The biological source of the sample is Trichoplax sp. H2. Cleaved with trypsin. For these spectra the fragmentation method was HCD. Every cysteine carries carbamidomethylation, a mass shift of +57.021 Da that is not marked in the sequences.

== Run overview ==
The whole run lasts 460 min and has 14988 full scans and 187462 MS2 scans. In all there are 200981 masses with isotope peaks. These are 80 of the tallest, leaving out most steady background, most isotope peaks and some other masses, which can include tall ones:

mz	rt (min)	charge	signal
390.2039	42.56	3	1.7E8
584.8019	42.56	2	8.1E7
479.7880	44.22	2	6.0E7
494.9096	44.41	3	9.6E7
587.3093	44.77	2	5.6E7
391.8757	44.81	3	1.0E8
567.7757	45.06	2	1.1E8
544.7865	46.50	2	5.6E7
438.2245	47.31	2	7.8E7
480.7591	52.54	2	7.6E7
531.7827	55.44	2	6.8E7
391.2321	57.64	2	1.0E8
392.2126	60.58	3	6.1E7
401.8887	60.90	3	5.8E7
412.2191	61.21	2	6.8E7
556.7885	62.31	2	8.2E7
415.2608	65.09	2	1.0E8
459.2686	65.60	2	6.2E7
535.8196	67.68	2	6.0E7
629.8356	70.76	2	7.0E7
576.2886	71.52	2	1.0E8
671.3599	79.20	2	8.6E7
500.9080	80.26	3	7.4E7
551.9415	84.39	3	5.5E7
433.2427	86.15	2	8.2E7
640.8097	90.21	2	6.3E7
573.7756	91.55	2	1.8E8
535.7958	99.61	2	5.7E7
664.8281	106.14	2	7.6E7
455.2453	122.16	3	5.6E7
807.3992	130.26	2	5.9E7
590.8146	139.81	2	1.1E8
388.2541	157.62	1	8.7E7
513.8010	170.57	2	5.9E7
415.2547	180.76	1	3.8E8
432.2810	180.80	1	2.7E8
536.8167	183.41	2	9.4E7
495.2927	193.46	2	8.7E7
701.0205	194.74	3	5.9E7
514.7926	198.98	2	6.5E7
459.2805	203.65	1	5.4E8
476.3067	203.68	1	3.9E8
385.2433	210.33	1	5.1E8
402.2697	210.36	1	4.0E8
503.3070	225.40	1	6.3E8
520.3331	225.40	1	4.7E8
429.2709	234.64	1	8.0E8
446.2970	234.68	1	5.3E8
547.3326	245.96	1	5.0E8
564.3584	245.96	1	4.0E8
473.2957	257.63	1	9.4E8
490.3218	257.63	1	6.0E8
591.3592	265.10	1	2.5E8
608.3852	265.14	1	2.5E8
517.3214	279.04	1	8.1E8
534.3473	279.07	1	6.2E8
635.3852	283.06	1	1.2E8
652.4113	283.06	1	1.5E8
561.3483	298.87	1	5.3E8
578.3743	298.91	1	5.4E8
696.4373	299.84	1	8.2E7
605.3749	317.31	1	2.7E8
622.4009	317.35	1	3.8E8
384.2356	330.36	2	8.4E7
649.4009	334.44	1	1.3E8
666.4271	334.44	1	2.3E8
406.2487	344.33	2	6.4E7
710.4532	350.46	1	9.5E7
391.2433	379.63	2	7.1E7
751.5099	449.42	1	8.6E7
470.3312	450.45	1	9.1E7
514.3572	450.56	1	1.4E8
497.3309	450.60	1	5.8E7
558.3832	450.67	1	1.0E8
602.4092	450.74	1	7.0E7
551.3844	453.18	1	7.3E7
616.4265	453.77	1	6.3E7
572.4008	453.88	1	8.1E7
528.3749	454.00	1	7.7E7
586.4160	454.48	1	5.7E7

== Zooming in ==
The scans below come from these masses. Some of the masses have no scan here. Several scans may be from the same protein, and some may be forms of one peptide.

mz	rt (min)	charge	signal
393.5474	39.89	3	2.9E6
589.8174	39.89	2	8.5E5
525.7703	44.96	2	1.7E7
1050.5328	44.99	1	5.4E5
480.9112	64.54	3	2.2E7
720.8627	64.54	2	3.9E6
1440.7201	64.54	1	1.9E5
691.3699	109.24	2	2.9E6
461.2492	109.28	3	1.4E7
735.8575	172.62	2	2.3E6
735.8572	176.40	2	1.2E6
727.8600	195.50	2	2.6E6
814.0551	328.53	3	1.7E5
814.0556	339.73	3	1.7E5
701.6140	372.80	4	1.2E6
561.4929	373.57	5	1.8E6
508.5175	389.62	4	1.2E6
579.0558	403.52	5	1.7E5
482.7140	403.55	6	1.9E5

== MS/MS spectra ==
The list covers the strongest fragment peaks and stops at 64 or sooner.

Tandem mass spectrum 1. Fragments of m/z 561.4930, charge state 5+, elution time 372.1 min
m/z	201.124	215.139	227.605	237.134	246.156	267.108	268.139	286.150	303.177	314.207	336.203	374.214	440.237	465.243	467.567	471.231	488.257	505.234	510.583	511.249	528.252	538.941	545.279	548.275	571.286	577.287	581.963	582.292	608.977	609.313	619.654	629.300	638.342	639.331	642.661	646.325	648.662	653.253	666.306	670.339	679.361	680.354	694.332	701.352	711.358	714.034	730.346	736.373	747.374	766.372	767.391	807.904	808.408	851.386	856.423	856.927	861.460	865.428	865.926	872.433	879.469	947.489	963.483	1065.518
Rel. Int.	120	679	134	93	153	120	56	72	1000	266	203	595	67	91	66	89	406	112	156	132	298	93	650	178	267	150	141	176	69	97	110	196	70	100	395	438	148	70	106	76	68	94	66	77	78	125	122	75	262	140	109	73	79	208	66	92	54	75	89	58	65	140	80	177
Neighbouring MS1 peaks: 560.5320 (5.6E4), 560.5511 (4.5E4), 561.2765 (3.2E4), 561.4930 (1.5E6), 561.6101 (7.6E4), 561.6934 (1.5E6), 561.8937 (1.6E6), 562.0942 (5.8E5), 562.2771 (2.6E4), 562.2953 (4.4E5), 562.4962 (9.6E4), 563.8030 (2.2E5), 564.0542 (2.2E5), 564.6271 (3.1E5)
Peaks accounted for:
246.156  y2 +AR
303.177  y3 +G
374.214  y4 +A
488.257  y5 +N
545.279  y6 +G
646.325  y7 +T
747.374  y8 +T
947.489  y10 +SL
215.139  b2 +TI
314.207  b3 +V
1065.518  b10
538.941  b16³⁺
872.433  b17²⁺ +E
581.963  b17³⁺
619.654  b18³⁺ +L
648.662  b19³⁺ +S
286.150  y3-NH3
471.231  y5-NH3
528.252  y6-NH3
629.300  y7-NH3
730.346  y8-NH3
465.243  y10-H2O²⁺
609.313  b12-H2O²⁺
963.483  b19-H2O²⁺
201.124  int(LS)
237.134  int(VH)
267.108  int(HE)
336.203  int(VVH)
Possible identities:
1. TIVVHEGVDDLGKGGHELSLTTGNAGAR, probability 99%
From: Superoxide dismutase [Cu-Zn] (TRIADDRAFT_38351, B3S9R7, Trichoplax adhaerens)

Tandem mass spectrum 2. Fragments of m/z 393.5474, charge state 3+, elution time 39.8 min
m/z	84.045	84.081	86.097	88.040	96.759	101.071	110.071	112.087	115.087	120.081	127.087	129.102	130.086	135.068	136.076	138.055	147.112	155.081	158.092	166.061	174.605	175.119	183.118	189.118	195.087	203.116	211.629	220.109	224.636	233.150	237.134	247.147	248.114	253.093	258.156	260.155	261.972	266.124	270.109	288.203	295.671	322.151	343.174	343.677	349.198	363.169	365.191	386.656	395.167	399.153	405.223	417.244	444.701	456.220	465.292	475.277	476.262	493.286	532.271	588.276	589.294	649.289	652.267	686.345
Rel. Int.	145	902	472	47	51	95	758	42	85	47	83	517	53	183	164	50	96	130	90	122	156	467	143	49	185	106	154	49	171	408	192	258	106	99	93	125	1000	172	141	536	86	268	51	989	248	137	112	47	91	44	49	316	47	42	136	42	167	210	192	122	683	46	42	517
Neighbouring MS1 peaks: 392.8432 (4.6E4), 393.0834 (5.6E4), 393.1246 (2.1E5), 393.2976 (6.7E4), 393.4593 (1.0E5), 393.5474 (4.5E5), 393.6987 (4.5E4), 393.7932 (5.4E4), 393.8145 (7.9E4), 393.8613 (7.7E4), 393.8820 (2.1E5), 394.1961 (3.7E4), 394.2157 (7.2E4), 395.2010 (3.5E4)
Peaks accounted for:
175.119  y1 +R
288.203  y2 +I
417.244  y3 +E
532.271  y4 +D
589.294  y5 +G
686.345  y6 +P
343.677  y6²⁺
183.118  b3²⁺ +KVH
211.629  b4²⁺ +G
493.286  b5 +A
247.147  b5²⁺
295.671  b6²⁺ +P
158.092  y1-NH3
174.605  b3-NH3²⁺
405.223  b4-NH3
203.116  b4-NH3²⁺
475.277  b5-H2O
476.262  b5-NH3
465.292  a5
127.087  int(PG-CO)
155.081  int(PG)
195.087  int(HG)
237.134  int(VH)
266.124  int(HGA)
270.109  int(PGD)
365.191  int(VHGA)
399.153  int(PGDE)
84.045  imm. E-H2O
84.081  imm. K-NH3
86.097  imm. L/I
88.040  imm. D
110.071  imm. H
112.087  imm. R-NH3
Possible identities:
1. KVHGAPGDEIR, probability 99%
From: Superoxide dismutase [Cu-Zn] (TRIADDRAFT_38351, B3S9R7, Trichoplax adhaerens)

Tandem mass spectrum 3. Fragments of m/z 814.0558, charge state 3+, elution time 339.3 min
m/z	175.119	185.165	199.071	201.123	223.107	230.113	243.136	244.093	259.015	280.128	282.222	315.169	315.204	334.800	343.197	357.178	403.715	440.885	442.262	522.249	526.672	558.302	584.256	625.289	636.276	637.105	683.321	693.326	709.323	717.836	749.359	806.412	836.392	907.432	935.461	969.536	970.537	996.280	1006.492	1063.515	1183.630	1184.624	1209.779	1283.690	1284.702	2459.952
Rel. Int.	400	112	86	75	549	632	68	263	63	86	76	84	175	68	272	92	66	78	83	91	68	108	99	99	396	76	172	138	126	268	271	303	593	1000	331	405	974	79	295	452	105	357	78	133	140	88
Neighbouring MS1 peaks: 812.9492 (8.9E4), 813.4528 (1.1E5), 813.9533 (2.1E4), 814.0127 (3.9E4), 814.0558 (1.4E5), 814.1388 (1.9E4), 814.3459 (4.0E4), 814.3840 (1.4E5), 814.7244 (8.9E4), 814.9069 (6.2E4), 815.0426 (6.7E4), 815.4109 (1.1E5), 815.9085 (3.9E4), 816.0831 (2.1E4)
Peaks accounted for:
175.119  y1 +R
636.276  y5
749.359  y6 +I
836.392  y7 +S
907.432  y8 +A
1063.515  y10 +GV
693.326  b7
806.412  b8 +I
403.715  b8²⁺
935.461  b9 +E
1006.492  b10 +A
625.289  b12²⁺ +NE
717.836  b14²⁺ +QG
709.323  b14-NH3²⁺
201.123  int(SI)
243.136  int(IE)
244.093  int(NE)
357.178  int(NIE)
Possible identities:
1. HVGDLGNIEANEQGVASINMTDR, probability 99%
From: Superoxide dismutase [Cu-Zn] (TRIADDRAFT_38351, B3S9R7, Trichoplax adhaerens)

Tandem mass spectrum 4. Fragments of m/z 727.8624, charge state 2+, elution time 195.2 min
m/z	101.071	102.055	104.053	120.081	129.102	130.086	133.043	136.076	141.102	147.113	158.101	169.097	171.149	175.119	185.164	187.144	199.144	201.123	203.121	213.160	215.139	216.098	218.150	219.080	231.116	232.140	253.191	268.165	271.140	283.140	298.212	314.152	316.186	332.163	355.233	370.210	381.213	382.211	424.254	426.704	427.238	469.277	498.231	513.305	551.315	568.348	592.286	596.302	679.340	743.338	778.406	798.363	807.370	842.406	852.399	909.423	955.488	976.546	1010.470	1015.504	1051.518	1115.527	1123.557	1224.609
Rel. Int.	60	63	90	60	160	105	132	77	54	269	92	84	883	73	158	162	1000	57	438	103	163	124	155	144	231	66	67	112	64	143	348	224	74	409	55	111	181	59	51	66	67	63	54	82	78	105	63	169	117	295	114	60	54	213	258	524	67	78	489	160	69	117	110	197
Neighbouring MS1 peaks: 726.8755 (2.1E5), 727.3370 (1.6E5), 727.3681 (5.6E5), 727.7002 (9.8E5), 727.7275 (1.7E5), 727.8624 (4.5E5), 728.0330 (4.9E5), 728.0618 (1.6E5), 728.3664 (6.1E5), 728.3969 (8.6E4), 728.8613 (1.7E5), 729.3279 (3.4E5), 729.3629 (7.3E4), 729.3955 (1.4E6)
Peaks accounted for:
175.119  y1 +R
232.140  y2 +G
592.286  y5 +SCI
852.399  y7 +PY
426.704  y7²⁺
909.423  y8 +G
1010.470  y9 +T
1123.557  y10 +L
1224.609  y11 +T
231.116  b2 +MV
332.163  b3 +T
314.152  b3-H2O
427.238  b4-H2O
203.121  a2
316.186  int(TLT)
104.053  imm. M
133.043  imm. C(cam)
136.076  imm. Y
Possible identities:
1. MVTLTGPYSCIGR, probability 99%
From: Superoxide dismutase [Cu-Zn] (TRIADDRAFT_38351, B3S9R7, Trichoplax adhaerens)
Likely also present: VVVVGNPANTNCLVM(+15.99)SQYAK, charge 3, m/z 727.37; its peaks: y1 147.113, b2 199.144, y2 218.150, b3 298.212, y3 381.213, b6 568.348, y5 596.302, y6 743.338, y7 842.406, y8 955.488, y9 1115.527

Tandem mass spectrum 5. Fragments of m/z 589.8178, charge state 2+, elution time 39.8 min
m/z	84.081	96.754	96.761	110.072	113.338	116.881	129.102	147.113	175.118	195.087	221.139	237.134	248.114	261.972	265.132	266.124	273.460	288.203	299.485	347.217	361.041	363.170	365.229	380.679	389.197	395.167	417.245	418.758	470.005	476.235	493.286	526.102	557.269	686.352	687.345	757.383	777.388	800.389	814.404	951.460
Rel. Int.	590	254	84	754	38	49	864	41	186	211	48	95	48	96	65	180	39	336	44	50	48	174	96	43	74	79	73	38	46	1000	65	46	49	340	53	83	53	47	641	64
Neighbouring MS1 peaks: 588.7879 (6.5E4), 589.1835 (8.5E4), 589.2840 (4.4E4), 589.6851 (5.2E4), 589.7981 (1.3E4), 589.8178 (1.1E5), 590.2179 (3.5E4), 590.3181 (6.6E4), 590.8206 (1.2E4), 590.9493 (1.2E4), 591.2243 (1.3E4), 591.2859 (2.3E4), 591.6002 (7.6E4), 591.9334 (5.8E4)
Same neutral mass as scan 2, in a different charge state and at about the same time. Shared peaks include that scan's b5, y1, y2, y3 and y6.
Peaks accounted for:
175.118  y1 +R
288.203  y2 +I
417.245  y3 +E
686.352  y6 +PGD
757.383  y7 +A
814.404  y8 +G
951.460  y9 +H
476.235  y9²⁺
365.229  b3 +KVH
493.286  b5 +GA
347.217  b3-H2O
195.087  int(HG)
237.134  int(VH)
266.124  int(HGA)
84.081  imm. K-NH3
110.072  imm. H
Possible identities:
1. KVHGAPGDEIR, probability 99%
From: Superoxide dismutase [Cu-Zn] (TRIADDRAFT_38351, B3S9R7, Trichoplax adhaerens)

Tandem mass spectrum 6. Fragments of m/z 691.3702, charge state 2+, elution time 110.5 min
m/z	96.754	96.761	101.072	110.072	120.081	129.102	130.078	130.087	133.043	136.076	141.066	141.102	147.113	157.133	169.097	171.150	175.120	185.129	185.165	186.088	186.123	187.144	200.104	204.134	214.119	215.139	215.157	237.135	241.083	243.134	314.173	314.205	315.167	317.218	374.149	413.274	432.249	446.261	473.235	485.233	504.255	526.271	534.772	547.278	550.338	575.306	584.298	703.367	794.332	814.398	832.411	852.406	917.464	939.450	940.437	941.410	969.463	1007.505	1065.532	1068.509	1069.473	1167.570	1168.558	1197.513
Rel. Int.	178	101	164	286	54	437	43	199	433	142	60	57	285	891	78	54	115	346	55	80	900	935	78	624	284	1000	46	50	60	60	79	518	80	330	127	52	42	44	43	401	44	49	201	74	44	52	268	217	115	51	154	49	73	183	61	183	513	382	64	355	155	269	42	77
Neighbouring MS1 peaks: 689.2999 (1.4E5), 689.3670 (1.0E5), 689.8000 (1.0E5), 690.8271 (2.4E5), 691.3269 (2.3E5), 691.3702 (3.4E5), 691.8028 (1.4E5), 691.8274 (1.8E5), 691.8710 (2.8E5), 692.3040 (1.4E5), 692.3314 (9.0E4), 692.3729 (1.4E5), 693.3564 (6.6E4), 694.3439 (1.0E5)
Relative to scan 1, the neutral mass is about 1421.70 Da lighter. Shared peaks include that scan's b2, b3 and b10.
Peaks accounted for:
147.113  y1 +K
204.134  y2 +G
317.218  y3 +L
432.249  y4 +D
547.278  y5 +D
703.367  y7 +GV
832.411  y8 +E
969.463  y9 +H
485.233  y9²⁺
534.772  y10²⁺ +V
584.298  y11²⁺ +V
215.139  b2 +TI
314.205  b3 +V
413.274  b4 +V
550.338  b5 +H
1065.532  b10
129.102  y1-H2O
130.087  y1-NH3
186.123  y2-H2O
814.398  y8-H2O
575.306  y11-H2O²⁺
187.144  a2
237.135  int(VH)
110.072  imm. H
Possible identities:
1. TIVVHEGVDDLGK, probability 99%
From: Superoxide dismutase [Cu-Zn] (TRIADDRAFT_38351, B3S9R7, Trichoplax adhaerens)

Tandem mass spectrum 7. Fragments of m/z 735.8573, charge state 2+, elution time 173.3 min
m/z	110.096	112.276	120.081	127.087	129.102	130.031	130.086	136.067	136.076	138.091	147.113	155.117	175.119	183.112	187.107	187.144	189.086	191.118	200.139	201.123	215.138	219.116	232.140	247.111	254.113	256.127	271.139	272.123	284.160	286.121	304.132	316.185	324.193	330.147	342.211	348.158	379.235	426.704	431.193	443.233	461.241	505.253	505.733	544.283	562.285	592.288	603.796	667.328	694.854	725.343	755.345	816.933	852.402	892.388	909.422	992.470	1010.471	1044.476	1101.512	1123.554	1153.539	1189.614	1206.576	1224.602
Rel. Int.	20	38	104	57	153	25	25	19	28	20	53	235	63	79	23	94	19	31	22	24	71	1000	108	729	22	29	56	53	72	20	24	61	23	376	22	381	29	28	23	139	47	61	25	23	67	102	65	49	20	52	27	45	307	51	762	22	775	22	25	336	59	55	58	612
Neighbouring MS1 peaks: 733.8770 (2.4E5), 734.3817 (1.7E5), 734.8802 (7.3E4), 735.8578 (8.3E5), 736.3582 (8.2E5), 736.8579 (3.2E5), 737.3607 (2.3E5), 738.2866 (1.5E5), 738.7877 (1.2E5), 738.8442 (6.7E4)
Against scan 4, this peptide measures about 15.99 Da heavier. The peaks in common include scan 4's y2, y5, y7, y7²⁺, y8, y9, y10 and y11. Shifted by that mass: scan 4's b2 to 247.111, b3 to 348.158.
Peaks accounted for:
175.119  y1 +R
232.140  y2 +G
505.253  y4 +CI
592.288  y5 +S
755.345  y6 +Y
852.402  y7 +P
426.704  y7²⁺
909.422  y8 +G
1010.471  y9 +T
1123.554  y10 +L
1224.602  y11 +T
247.111  b2 +M(+15.99)V
348.158  b3 +T
461.241  b4 +L
562.285  b5 +T
892.388  y8-NH3
603.796  y11-H2O²⁺
183.112  b2-CH4SO
284.160  b3-CH4SO
330.147  b3-H2O
443.233  b4-H2O
544.283  b5-H2O
219.116  a2
187.144  int(TL-CO)
201.123  int(VT)
215.138  int(TL)
256.127  int(TGP)
316.185  int(TLT)
136.076  imm. Y
Possible identities:
1. M(+15.99)VTLTGPYSCIGR, probability 99%
From: Superoxide dismutase [Cu-Zn] (TRIADDRAFT_38351, B3S9R7, Trichoplax adhaerens)

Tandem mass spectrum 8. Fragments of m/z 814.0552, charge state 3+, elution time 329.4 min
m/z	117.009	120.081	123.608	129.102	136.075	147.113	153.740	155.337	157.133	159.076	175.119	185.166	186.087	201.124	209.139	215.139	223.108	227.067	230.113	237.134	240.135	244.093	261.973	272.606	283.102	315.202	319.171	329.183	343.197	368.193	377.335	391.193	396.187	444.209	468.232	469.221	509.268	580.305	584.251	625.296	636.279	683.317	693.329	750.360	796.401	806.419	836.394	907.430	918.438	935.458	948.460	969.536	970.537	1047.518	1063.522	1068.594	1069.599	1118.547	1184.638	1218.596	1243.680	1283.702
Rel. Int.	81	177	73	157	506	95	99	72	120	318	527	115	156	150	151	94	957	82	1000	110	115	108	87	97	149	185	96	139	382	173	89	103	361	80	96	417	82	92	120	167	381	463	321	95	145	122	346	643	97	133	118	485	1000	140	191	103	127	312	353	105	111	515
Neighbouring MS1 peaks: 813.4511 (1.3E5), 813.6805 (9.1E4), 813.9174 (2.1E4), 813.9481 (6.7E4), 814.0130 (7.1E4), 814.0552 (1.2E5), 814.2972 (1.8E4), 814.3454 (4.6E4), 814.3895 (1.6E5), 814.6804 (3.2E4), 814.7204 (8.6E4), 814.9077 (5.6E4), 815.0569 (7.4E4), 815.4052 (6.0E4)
Same precursor as scan 3, but 10 min earlier. Recurring here: that scan's b8, b9, b12²⁺, y1, y5, y7, y8 and y10.
Peaks accounted for:
175.119  y1 +R
391.193  y3 +TD
636.279  y5 +NM
836.394  y7 +SI
907.430  y8 +A
1063.522  y10 +GV
237.134  b2 +HV
693.329  b7
806.419  b8 +I
935.458  b9 +E
468.232  b9²⁺
625.296  b12²⁺ +ANE
918.438  b9-NH3
209.139  a2
Possible identities:
1. HVGDLGNIEANEQGVASINMTDR, probability 99%
From: Superoxide dismutase [Cu-Zn] (TRIADDRAFT_38351, B3S9R7, Trichoplax adhaerens)

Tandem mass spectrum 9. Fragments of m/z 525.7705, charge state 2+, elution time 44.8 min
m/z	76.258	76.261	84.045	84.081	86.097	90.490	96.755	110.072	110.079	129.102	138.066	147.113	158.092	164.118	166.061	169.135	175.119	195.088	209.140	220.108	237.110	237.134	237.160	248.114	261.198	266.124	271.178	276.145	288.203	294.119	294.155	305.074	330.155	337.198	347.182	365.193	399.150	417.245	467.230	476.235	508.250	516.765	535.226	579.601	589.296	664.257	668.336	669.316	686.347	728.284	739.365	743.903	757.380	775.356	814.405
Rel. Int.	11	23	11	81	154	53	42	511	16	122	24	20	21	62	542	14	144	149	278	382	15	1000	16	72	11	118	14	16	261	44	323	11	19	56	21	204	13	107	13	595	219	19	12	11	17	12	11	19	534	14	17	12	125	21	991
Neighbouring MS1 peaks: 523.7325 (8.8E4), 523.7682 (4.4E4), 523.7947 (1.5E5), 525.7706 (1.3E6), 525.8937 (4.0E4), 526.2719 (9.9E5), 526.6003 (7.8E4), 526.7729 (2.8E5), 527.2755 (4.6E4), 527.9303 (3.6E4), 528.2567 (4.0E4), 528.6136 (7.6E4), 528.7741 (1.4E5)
Relative to scan 2, the neutral mass is about 128.09 Da lighter. Shared peaks include scan 2's y1, y2, y3, y5 and y6. Shifted by that mass: that scan's b5 to 365.193 (b4 here).
Peaks accounted for:
175.119  y1 +R
288.203  y2 +I
417.245  y3 +E
589.296  y5 +GD
686.347  y6 +P
757.380  y7 +A
814.405  y8 +G
476.235  y9²⁺ +H
237.134  b2 +VH
294.155  b3 +G
365.193  b4 +A
158.092  y1-NH3
271.178  y2-NH3
668.336  y6-H2O
669.316  y6-NH3
467.230  y9-H2O²⁺
276.145  b3-H2O
347.182  b4-H2O
209.140  a2
337.198  a4
516.765  precursor-H2O²⁺
195.088  int(HG)
266.124  int(HGA)
399.150  int(PGDE)
84.045  imm. E-H2O
86.097  imm. L/I
110.072  imm. H
Possible identities:
1. VHGAPGDEIR, probability 99%
From: Superoxide dismutase [Cu-Zn] (TRIADDRAFT_38351, B3S9R7, Trichoplax adhaerens)

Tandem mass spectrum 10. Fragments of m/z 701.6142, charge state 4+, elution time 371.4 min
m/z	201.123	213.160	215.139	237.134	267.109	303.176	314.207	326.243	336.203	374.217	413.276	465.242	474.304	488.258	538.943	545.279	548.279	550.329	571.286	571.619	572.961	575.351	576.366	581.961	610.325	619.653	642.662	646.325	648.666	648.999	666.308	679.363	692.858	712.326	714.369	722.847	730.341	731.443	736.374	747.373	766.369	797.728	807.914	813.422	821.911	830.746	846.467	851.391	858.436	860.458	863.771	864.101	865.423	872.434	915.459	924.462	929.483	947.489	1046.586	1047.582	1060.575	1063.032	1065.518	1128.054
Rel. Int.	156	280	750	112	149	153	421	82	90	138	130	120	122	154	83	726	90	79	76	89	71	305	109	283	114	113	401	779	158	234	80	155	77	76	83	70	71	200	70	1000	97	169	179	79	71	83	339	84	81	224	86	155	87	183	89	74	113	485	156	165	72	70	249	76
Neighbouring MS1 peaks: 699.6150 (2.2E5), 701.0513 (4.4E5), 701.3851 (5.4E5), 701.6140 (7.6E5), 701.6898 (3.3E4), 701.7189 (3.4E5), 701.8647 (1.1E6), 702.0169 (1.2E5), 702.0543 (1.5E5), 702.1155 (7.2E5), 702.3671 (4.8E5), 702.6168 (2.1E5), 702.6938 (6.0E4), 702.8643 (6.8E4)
Same neutral mass as scan 1, in a different charge state. Shared peaks include that scan's b19³⁺, y3, y4, y5, y6, y7, y8 and y10.
Peaks accounted for:
303.176  y3 +GAR
374.217  y4 +A
488.258  y5 +N
545.279  y6 +G
646.325  y7 +T
747.373  y8 +T
860.458  y9 +L
947.489  y10 +S
1060.575  y11 +L
813.422  y17²⁺
1063.032  y22²⁺
797.728  y24³⁺ +HE
830.746  y25³⁺ +V
863.771  y26³⁺ +V
215.139  b2 +TI
314.207  b3 +V
413.276  b4 +V
550.329  b5 +H
1065.518  b10
807.914  b16²⁺
538.943  b16³⁺
872.434  b17²⁺ +E
581.961  b17³⁺
619.653  b18³⁺ +L
648.666  b19³⁺ +S
730.341  y8-NH3
929.483  y10-H2O
465.242  y10-H2O²⁺
201.123  int(LS)
237.134  int(VH)
267.109  int(HE)
336.203  int(VVH)
648.999  b19³⁺ isotope
864.101  y26³⁺ isotope
Possible identities:
1. TIVVHEGVDDLGKGGHELSLTTGNAGAR, probability 99%
From: Superoxide dismutase [Cu-Zn] (TRIADDRAFT_38351, B3S9R7, Trichoplax adhaerens)
Likely also present: VIISPTDDTISIDGVTSLVR, charge 3, m/z 701.05; its peaks: b2 213.160, b3 326.243, y4 474.304, y5 575.351, y7 731.443, y8 846.467, y10 1046.586

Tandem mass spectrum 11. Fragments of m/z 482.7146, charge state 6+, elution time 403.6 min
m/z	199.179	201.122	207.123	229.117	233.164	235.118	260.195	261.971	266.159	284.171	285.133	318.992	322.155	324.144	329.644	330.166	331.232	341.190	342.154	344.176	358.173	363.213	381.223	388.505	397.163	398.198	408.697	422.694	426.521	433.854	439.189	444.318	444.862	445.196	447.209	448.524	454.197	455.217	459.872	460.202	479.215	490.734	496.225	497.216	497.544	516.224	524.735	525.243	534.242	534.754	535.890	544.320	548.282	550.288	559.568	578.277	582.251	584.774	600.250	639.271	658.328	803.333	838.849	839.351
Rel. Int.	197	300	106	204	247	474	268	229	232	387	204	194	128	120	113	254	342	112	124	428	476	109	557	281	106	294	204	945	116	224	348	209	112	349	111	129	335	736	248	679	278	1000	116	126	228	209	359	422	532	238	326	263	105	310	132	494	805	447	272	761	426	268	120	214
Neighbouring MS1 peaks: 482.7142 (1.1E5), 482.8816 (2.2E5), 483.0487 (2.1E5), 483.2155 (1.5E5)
Peaks accounted for:
284.171  y2 +HK
381.223  y3 +P
658.328  y5 +YN
398.198  y6²⁺ +H
455.217  y8²⁺ +GG
490.734  y9²⁺ +A
584.774  y11²⁺ +TS
342.154  b3 +HGF
479.215  b4 +H
578.277  b5 +V
358.173  b6²⁺ +H
422.694  b7²⁺ +E
496.225  b8²⁺ +F
524.735  b9²⁺ +G
582.251  b10²⁺ +D
388.505  b10³⁺
639.271  b11²⁺ +N
426.521  b11³⁺
460.202  b12³⁺ +T
266.159  y2-H2O
363.213  y3-H2O
525.243  y10-H2O²⁺
324.144  b3-H2O
550.288  a5
207.123  int(PH-CO)
235.118  int(PH)
285.133  int(FH)
Possible identities:
1. HGFHVHEFGDNTQGCTSAGGHYNPHK, probability 99%
From: Superoxide dismutase [Cu-Zn] (TRIADDRAFT_38351, B3S9R7, Trichoplax adhaerens)

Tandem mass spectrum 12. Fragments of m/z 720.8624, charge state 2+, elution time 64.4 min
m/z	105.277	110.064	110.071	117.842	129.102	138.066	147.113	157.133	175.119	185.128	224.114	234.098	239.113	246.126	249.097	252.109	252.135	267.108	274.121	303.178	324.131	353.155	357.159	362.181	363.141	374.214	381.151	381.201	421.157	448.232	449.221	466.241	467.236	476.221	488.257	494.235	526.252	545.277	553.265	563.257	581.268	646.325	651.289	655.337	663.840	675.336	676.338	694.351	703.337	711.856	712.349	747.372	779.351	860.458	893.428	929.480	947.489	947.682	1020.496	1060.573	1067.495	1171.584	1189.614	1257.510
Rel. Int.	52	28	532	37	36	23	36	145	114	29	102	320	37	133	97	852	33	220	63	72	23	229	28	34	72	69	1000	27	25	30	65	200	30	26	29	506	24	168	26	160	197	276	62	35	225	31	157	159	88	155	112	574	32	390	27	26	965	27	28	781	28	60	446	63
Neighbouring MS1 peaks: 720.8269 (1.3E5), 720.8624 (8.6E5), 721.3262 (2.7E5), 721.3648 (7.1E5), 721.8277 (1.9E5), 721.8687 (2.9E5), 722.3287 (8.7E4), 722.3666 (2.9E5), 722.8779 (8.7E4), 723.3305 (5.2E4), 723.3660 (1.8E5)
Against scan 10, the neutral mass is about 1362.72 Da lighter. The peaks in common include that scan's y4, y5, y6, y7, y8, y9, y10 and y11.
Peaks accounted for:
175.119  y1 +R
303.178  y3 +GA
374.214  y4 +A
488.257  y5 +N
545.277  y6 +G
646.325  y7 +T
747.372  y8 +T
860.458  y9 +L
947.489  y10 +S
1060.573  y11 +L
1189.614  y12 +E
663.840  y13²⁺ +H
252.109  b3 +GGH
381.151  b4 +E
494.235  b5 +L
581.268  b6 +S
694.351  b7 +L
929.480  y10-H2O
234.098  b3-H2O
363.141  b4-H2O
476.221  b5-H2O
563.257  b6-H2O
676.338  b7-H2O
224.114  a3
353.155  a4
466.241  a5
711.856  precursor-H2O²⁺
712.349  precursor-NH3²⁺
239.113  int(HE-CO)
249.097  int(HE-H2O)
267.108  int(HE)
324.131  int(GHE)
110.071  imm. H
Possible identities:
1. GGHELSLTTGNAGAR, probability 99%
From: Superoxide dismutase [Cu-Zn] (TRIADDRAFT_38351, B3S9R7, Trichoplax adhaerens)
Likely also present: CLM(+15.99)QIQSDSGSAK, charge 2, m/z 720.83; its peaks: y1 147.113, b2 274.121, b3 421.157, y7 651.289, y8 779.351, y10 1020.496

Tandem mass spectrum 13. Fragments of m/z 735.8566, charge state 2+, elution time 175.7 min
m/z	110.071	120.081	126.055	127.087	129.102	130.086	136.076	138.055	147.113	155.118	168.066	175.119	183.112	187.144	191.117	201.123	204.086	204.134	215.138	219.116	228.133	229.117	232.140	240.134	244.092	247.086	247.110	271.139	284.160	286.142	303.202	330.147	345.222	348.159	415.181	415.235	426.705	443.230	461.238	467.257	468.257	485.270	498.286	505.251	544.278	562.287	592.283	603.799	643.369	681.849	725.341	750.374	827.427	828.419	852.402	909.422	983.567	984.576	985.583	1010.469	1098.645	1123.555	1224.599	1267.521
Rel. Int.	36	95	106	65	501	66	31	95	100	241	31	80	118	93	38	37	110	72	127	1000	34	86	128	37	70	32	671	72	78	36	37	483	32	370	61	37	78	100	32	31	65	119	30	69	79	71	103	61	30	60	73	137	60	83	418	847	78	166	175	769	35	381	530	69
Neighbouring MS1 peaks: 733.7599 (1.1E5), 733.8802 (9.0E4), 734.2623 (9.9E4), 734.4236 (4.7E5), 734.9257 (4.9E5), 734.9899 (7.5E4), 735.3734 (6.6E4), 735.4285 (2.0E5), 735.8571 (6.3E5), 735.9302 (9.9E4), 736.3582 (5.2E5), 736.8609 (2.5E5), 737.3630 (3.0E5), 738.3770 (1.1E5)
Same precursor as scan 7, but 2 min later. Recurring here: scan 7's y4, y5, y7, y7²⁺, y8, y9, y10 and y11.
Peaks accounted for:
175.119  y1 +R
232.140  y2 +G
345.222  y3 +I
505.251  y4 +C
592.283  y5 +S
852.402  y7 +PY
426.705  y7²⁺
909.422  y8 +G
1010.469  y9 +T
1123.555  y10 +L
1224.599  y11 +T
247.110  b2 +M(+15.99)V
348.159  b3 +T
461.238  b4 +L
562.287  b5 +T
603.799  y11-H2O²⁺
183.112  b2-CH4SO
284.160  b3-CH4SO
330.147  b3-H2O
443.230  b4-H2O
544.278  b5-H2O
219.116  a2
187.144  int(TL-CO)
201.123  int(VT)
215.138  int(TL)
136.076  imm. Y
Possible identities:
1. M(+15.99)VTLTGPYSCIGR, probability 99%
From: Superoxide dismutase [Cu-Zn] (TRIADDRAFT_38351, B3S9R7, Trichoplax adhaerens)

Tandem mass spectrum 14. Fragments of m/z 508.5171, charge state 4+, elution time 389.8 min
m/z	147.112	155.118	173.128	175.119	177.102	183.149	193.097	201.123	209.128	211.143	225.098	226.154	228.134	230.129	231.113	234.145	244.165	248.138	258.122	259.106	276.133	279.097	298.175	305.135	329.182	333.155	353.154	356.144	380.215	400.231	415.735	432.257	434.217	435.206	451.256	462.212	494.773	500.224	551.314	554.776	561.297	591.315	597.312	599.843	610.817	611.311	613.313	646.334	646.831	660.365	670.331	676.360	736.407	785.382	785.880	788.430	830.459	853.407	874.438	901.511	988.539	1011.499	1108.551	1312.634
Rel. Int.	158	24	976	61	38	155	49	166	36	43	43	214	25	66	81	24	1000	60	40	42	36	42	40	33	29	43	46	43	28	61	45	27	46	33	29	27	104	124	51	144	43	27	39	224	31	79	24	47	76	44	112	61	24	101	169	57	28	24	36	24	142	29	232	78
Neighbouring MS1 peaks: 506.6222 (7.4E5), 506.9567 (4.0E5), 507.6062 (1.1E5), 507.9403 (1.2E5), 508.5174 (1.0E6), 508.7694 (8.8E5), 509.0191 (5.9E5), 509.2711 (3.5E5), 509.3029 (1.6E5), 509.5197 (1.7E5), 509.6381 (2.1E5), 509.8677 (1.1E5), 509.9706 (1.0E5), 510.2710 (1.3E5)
Peaks accounted for:
175.119  y1 +R
432.257  y3 +KE
561.297  y4 +E
660.365  y5 +V
788.430  y6 +Q
901.511  y7 +L
451.256  y7²⁺
988.539  y8 +S
494.773  y8²⁺
551.314  y9²⁺ +I
599.843  y10²⁺ +P
400.231  y10³⁺
225.098  b2 +HS
353.154  b3 +Q
500.224  b4 +F
613.313  b5 +I
670.331  b6 +G
Possible identities:
1. HSQFIGYPISLQVEKER, probability 90%
From: Hsp90 (TRIADDRAFT_57068, B3S0J1, Trichoplax adhaerens)

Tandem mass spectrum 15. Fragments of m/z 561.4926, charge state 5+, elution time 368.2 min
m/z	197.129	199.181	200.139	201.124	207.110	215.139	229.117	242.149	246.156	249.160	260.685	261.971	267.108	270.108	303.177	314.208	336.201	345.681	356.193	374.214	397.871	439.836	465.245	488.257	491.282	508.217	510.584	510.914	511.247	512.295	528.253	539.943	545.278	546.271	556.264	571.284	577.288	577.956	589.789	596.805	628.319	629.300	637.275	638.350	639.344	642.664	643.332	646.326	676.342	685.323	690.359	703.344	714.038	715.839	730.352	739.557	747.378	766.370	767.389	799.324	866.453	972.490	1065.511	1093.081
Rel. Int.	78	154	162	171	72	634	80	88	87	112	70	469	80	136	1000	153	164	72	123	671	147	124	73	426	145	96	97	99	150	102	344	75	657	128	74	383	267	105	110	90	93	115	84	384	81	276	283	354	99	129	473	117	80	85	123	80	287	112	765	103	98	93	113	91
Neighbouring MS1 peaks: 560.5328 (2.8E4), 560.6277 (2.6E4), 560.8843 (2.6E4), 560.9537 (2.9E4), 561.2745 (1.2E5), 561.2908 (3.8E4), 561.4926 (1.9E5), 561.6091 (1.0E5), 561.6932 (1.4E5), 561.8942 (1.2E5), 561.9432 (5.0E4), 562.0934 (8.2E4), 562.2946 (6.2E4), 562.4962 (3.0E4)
Same neutral mass as scan 10, at another charge, but 3 min earlier. Shared peaks include scan 10's b3, b10, y3, y4, y5, y6, y7 and y8.
Peaks accounted for:
246.156  y2 +AR
303.177  y3 +G
374.214  y4 +A
488.257  y5 +N
545.278  y6 +G
646.326  y7 +T
747.378  y8 +T
215.139  b2 +TI
314.208  b3 +V
1065.511  b10
972.490  b19²⁺
528.253  y6-NH3
628.319  y7-H2O
629.300  y7-NH3
730.352  y8-NH3
465.245  y10-H2O²⁺
197.129  b2-H2O
201.124  int(LS)
229.117  int(DL)
267.108  int(HE)
336.201  int(VVH)
Possible identities:
1. TIVVHEGVDDLGKGGHELSLTTGNAGAR, probability 90%
From: Superoxide dismutase [Cu-Zn] (TRIADDRAFT_38351, B3S9R7, Trichoplax adhaerens)

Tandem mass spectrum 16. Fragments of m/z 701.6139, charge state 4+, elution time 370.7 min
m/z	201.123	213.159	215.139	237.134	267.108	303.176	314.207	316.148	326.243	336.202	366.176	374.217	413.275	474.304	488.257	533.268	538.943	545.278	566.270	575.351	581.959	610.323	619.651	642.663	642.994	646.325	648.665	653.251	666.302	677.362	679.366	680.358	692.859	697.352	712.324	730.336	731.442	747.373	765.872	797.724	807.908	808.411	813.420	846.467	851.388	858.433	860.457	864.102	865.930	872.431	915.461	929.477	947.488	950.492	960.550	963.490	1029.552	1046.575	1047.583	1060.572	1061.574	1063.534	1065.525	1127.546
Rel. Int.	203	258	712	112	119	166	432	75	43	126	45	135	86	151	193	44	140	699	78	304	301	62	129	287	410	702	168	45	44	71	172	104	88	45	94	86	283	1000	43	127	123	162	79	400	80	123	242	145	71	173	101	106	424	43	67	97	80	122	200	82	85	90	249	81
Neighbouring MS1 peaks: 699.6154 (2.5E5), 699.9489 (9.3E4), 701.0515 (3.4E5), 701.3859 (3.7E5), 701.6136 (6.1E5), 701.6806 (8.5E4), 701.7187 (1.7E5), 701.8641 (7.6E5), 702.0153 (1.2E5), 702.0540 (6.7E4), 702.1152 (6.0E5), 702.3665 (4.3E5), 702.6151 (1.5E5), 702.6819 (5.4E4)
Same neutral mass as scan 15, at another charge, but 2 min later. Recurring here: that scan's b3, b10, y3, y4, y5, y6, y7 and y8.
Peaks accounted for:
303.176  y3 +GAR
374.217  y4 +A
488.257  y5 +N
545.278  y6 +G
646.325  y7 +T
747.373  y8 +T
860.457  y9 +L
947.488  y10 +S
1060.572  y11 +L
813.420  y17²⁺
1127.546  y23²⁺
797.724  y24³⁺ +H
215.139  b2 +TI
314.207  b3 +V
413.275  b4 +V
950.492  b9
1065.525  b10 +D
533.268  b10²⁺
807.908  b16²⁺
538.943  b16³⁺
872.431  b17²⁺ +E
581.959  b17³⁺
619.651  b18³⁺ +L
648.665  b19³⁺ +S
929.477  y10-H2O
963.490  b19-H2O²⁺
697.352  precursor-NH3⁴⁺
201.123  int(LS)
237.134  int(VH)
267.108  int(HE)
336.202  int(VVH)
366.176  int(VHE)
808.411  b16²⁺ isotope
1061.574  y11 isotope
Possible identities:
1. TIVVHEGVDDLGKGGHELSLTTGNAGAR, probability 99%
From: Superoxide dismutase [Cu-Zn] (TRIADDRAFT_38351, B3S9R7, Trichoplax adhaerens)
Likely also present: VIISPTDDTISIDGVTSLVR, charge 3, m/z 701.05; its peaks: b2 213.159, b3 326.243, y4 474.304, y5 575.351, y7 731.442, y8 846.467, y10 1046.575

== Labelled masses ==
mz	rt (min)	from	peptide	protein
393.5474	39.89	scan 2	KVHGAPGDEIR	Superoxide dismutase [Cu-Zn] (B3S9R7)
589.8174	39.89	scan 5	KVHGAPGDEIR	Superoxide dismutase [Cu-Zn] (B3S9R7)
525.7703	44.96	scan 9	VHGAPGDEIR	Superoxide dismutase [Cu-Zn] (B3S9R7)
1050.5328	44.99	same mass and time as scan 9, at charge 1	VHGAPGDEIR	Superoxide dismutase [Cu-Zn] (B3S9R7)
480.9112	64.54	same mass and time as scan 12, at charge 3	GGHELSLTTGNAGAR	Superoxide dismutase [Cu-Zn] (B3S9R7)
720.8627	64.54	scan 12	GGHELSLTTGNAGAR	Superoxide dismutase [Cu-Zn] (B3S9R7)
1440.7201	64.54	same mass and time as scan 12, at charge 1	GGHELSLTTGNAGAR	Superoxide dismutase [Cu-Zn] (B3S9R7)
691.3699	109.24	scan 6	TIVVHEGVDDLGK	Superoxide dismutase [Cu-Zn] (B3S9R7)
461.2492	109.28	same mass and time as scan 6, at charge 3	TIVVHEGVDDLGK	Superoxide dismutase [Cu-Zn] (B3S9R7)
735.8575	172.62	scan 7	M(+15.99)VTLTGPYSCIGR	Superoxide dismutase [Cu-Zn] (B3S9R7)
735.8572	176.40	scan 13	M(+15.99)VTLTGPYSCIGR	Superoxide dismutase [Cu-Zn] (B3S9R7)
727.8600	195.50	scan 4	MVTLTGPYSCIGR	Superoxide dismutase [Cu-Zn] (B3S9R7)
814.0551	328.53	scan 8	HVGDLGNIEANEQGVASINMTDR	Superoxide dismutase [Cu-Zn] (B3S9R7)
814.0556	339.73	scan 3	HVGDLGNIEANEQGVASINMTDR	Superoxide dismutase [Cu-Zn] (B3S9R7)
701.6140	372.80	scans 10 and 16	TIVVHEGVDDLGKGGHELSLTTGNAGAR	Superoxide dismutase [Cu-Zn] (B3S9R7)
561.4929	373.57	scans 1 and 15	TIVVHEGVDDLGKGGHELSLTTGNAGAR	Superoxide dismutase [Cu-Zn] (B3S9R7)
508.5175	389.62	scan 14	HSQFIGYPISLQVEKER	Hsp90 (B3S0J1)
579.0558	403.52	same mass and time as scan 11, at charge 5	HGFHVHEFGDNTQGCTSAGGHYNPHK	Superoxide dismutase [Cu-Zn] (B3S9R7)
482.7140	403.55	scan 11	HGFHVHEFGDNTQGCTSAGGHYNPHK	Superoxide dismutase [Cu-Zn] (B3S9R7)

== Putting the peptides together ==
- Scans 1, 2, 3, 4, 5, 6, 7, 8, 9, 10, 11, 12, 13, 15 and 16: 8 peptides of Superoxide dismutase [Cu-Zn] (TRIADDRAFT_38351, B3S9R7, Trichoplax adhaerens). These scans cover residues 43-143 of its 154 residues.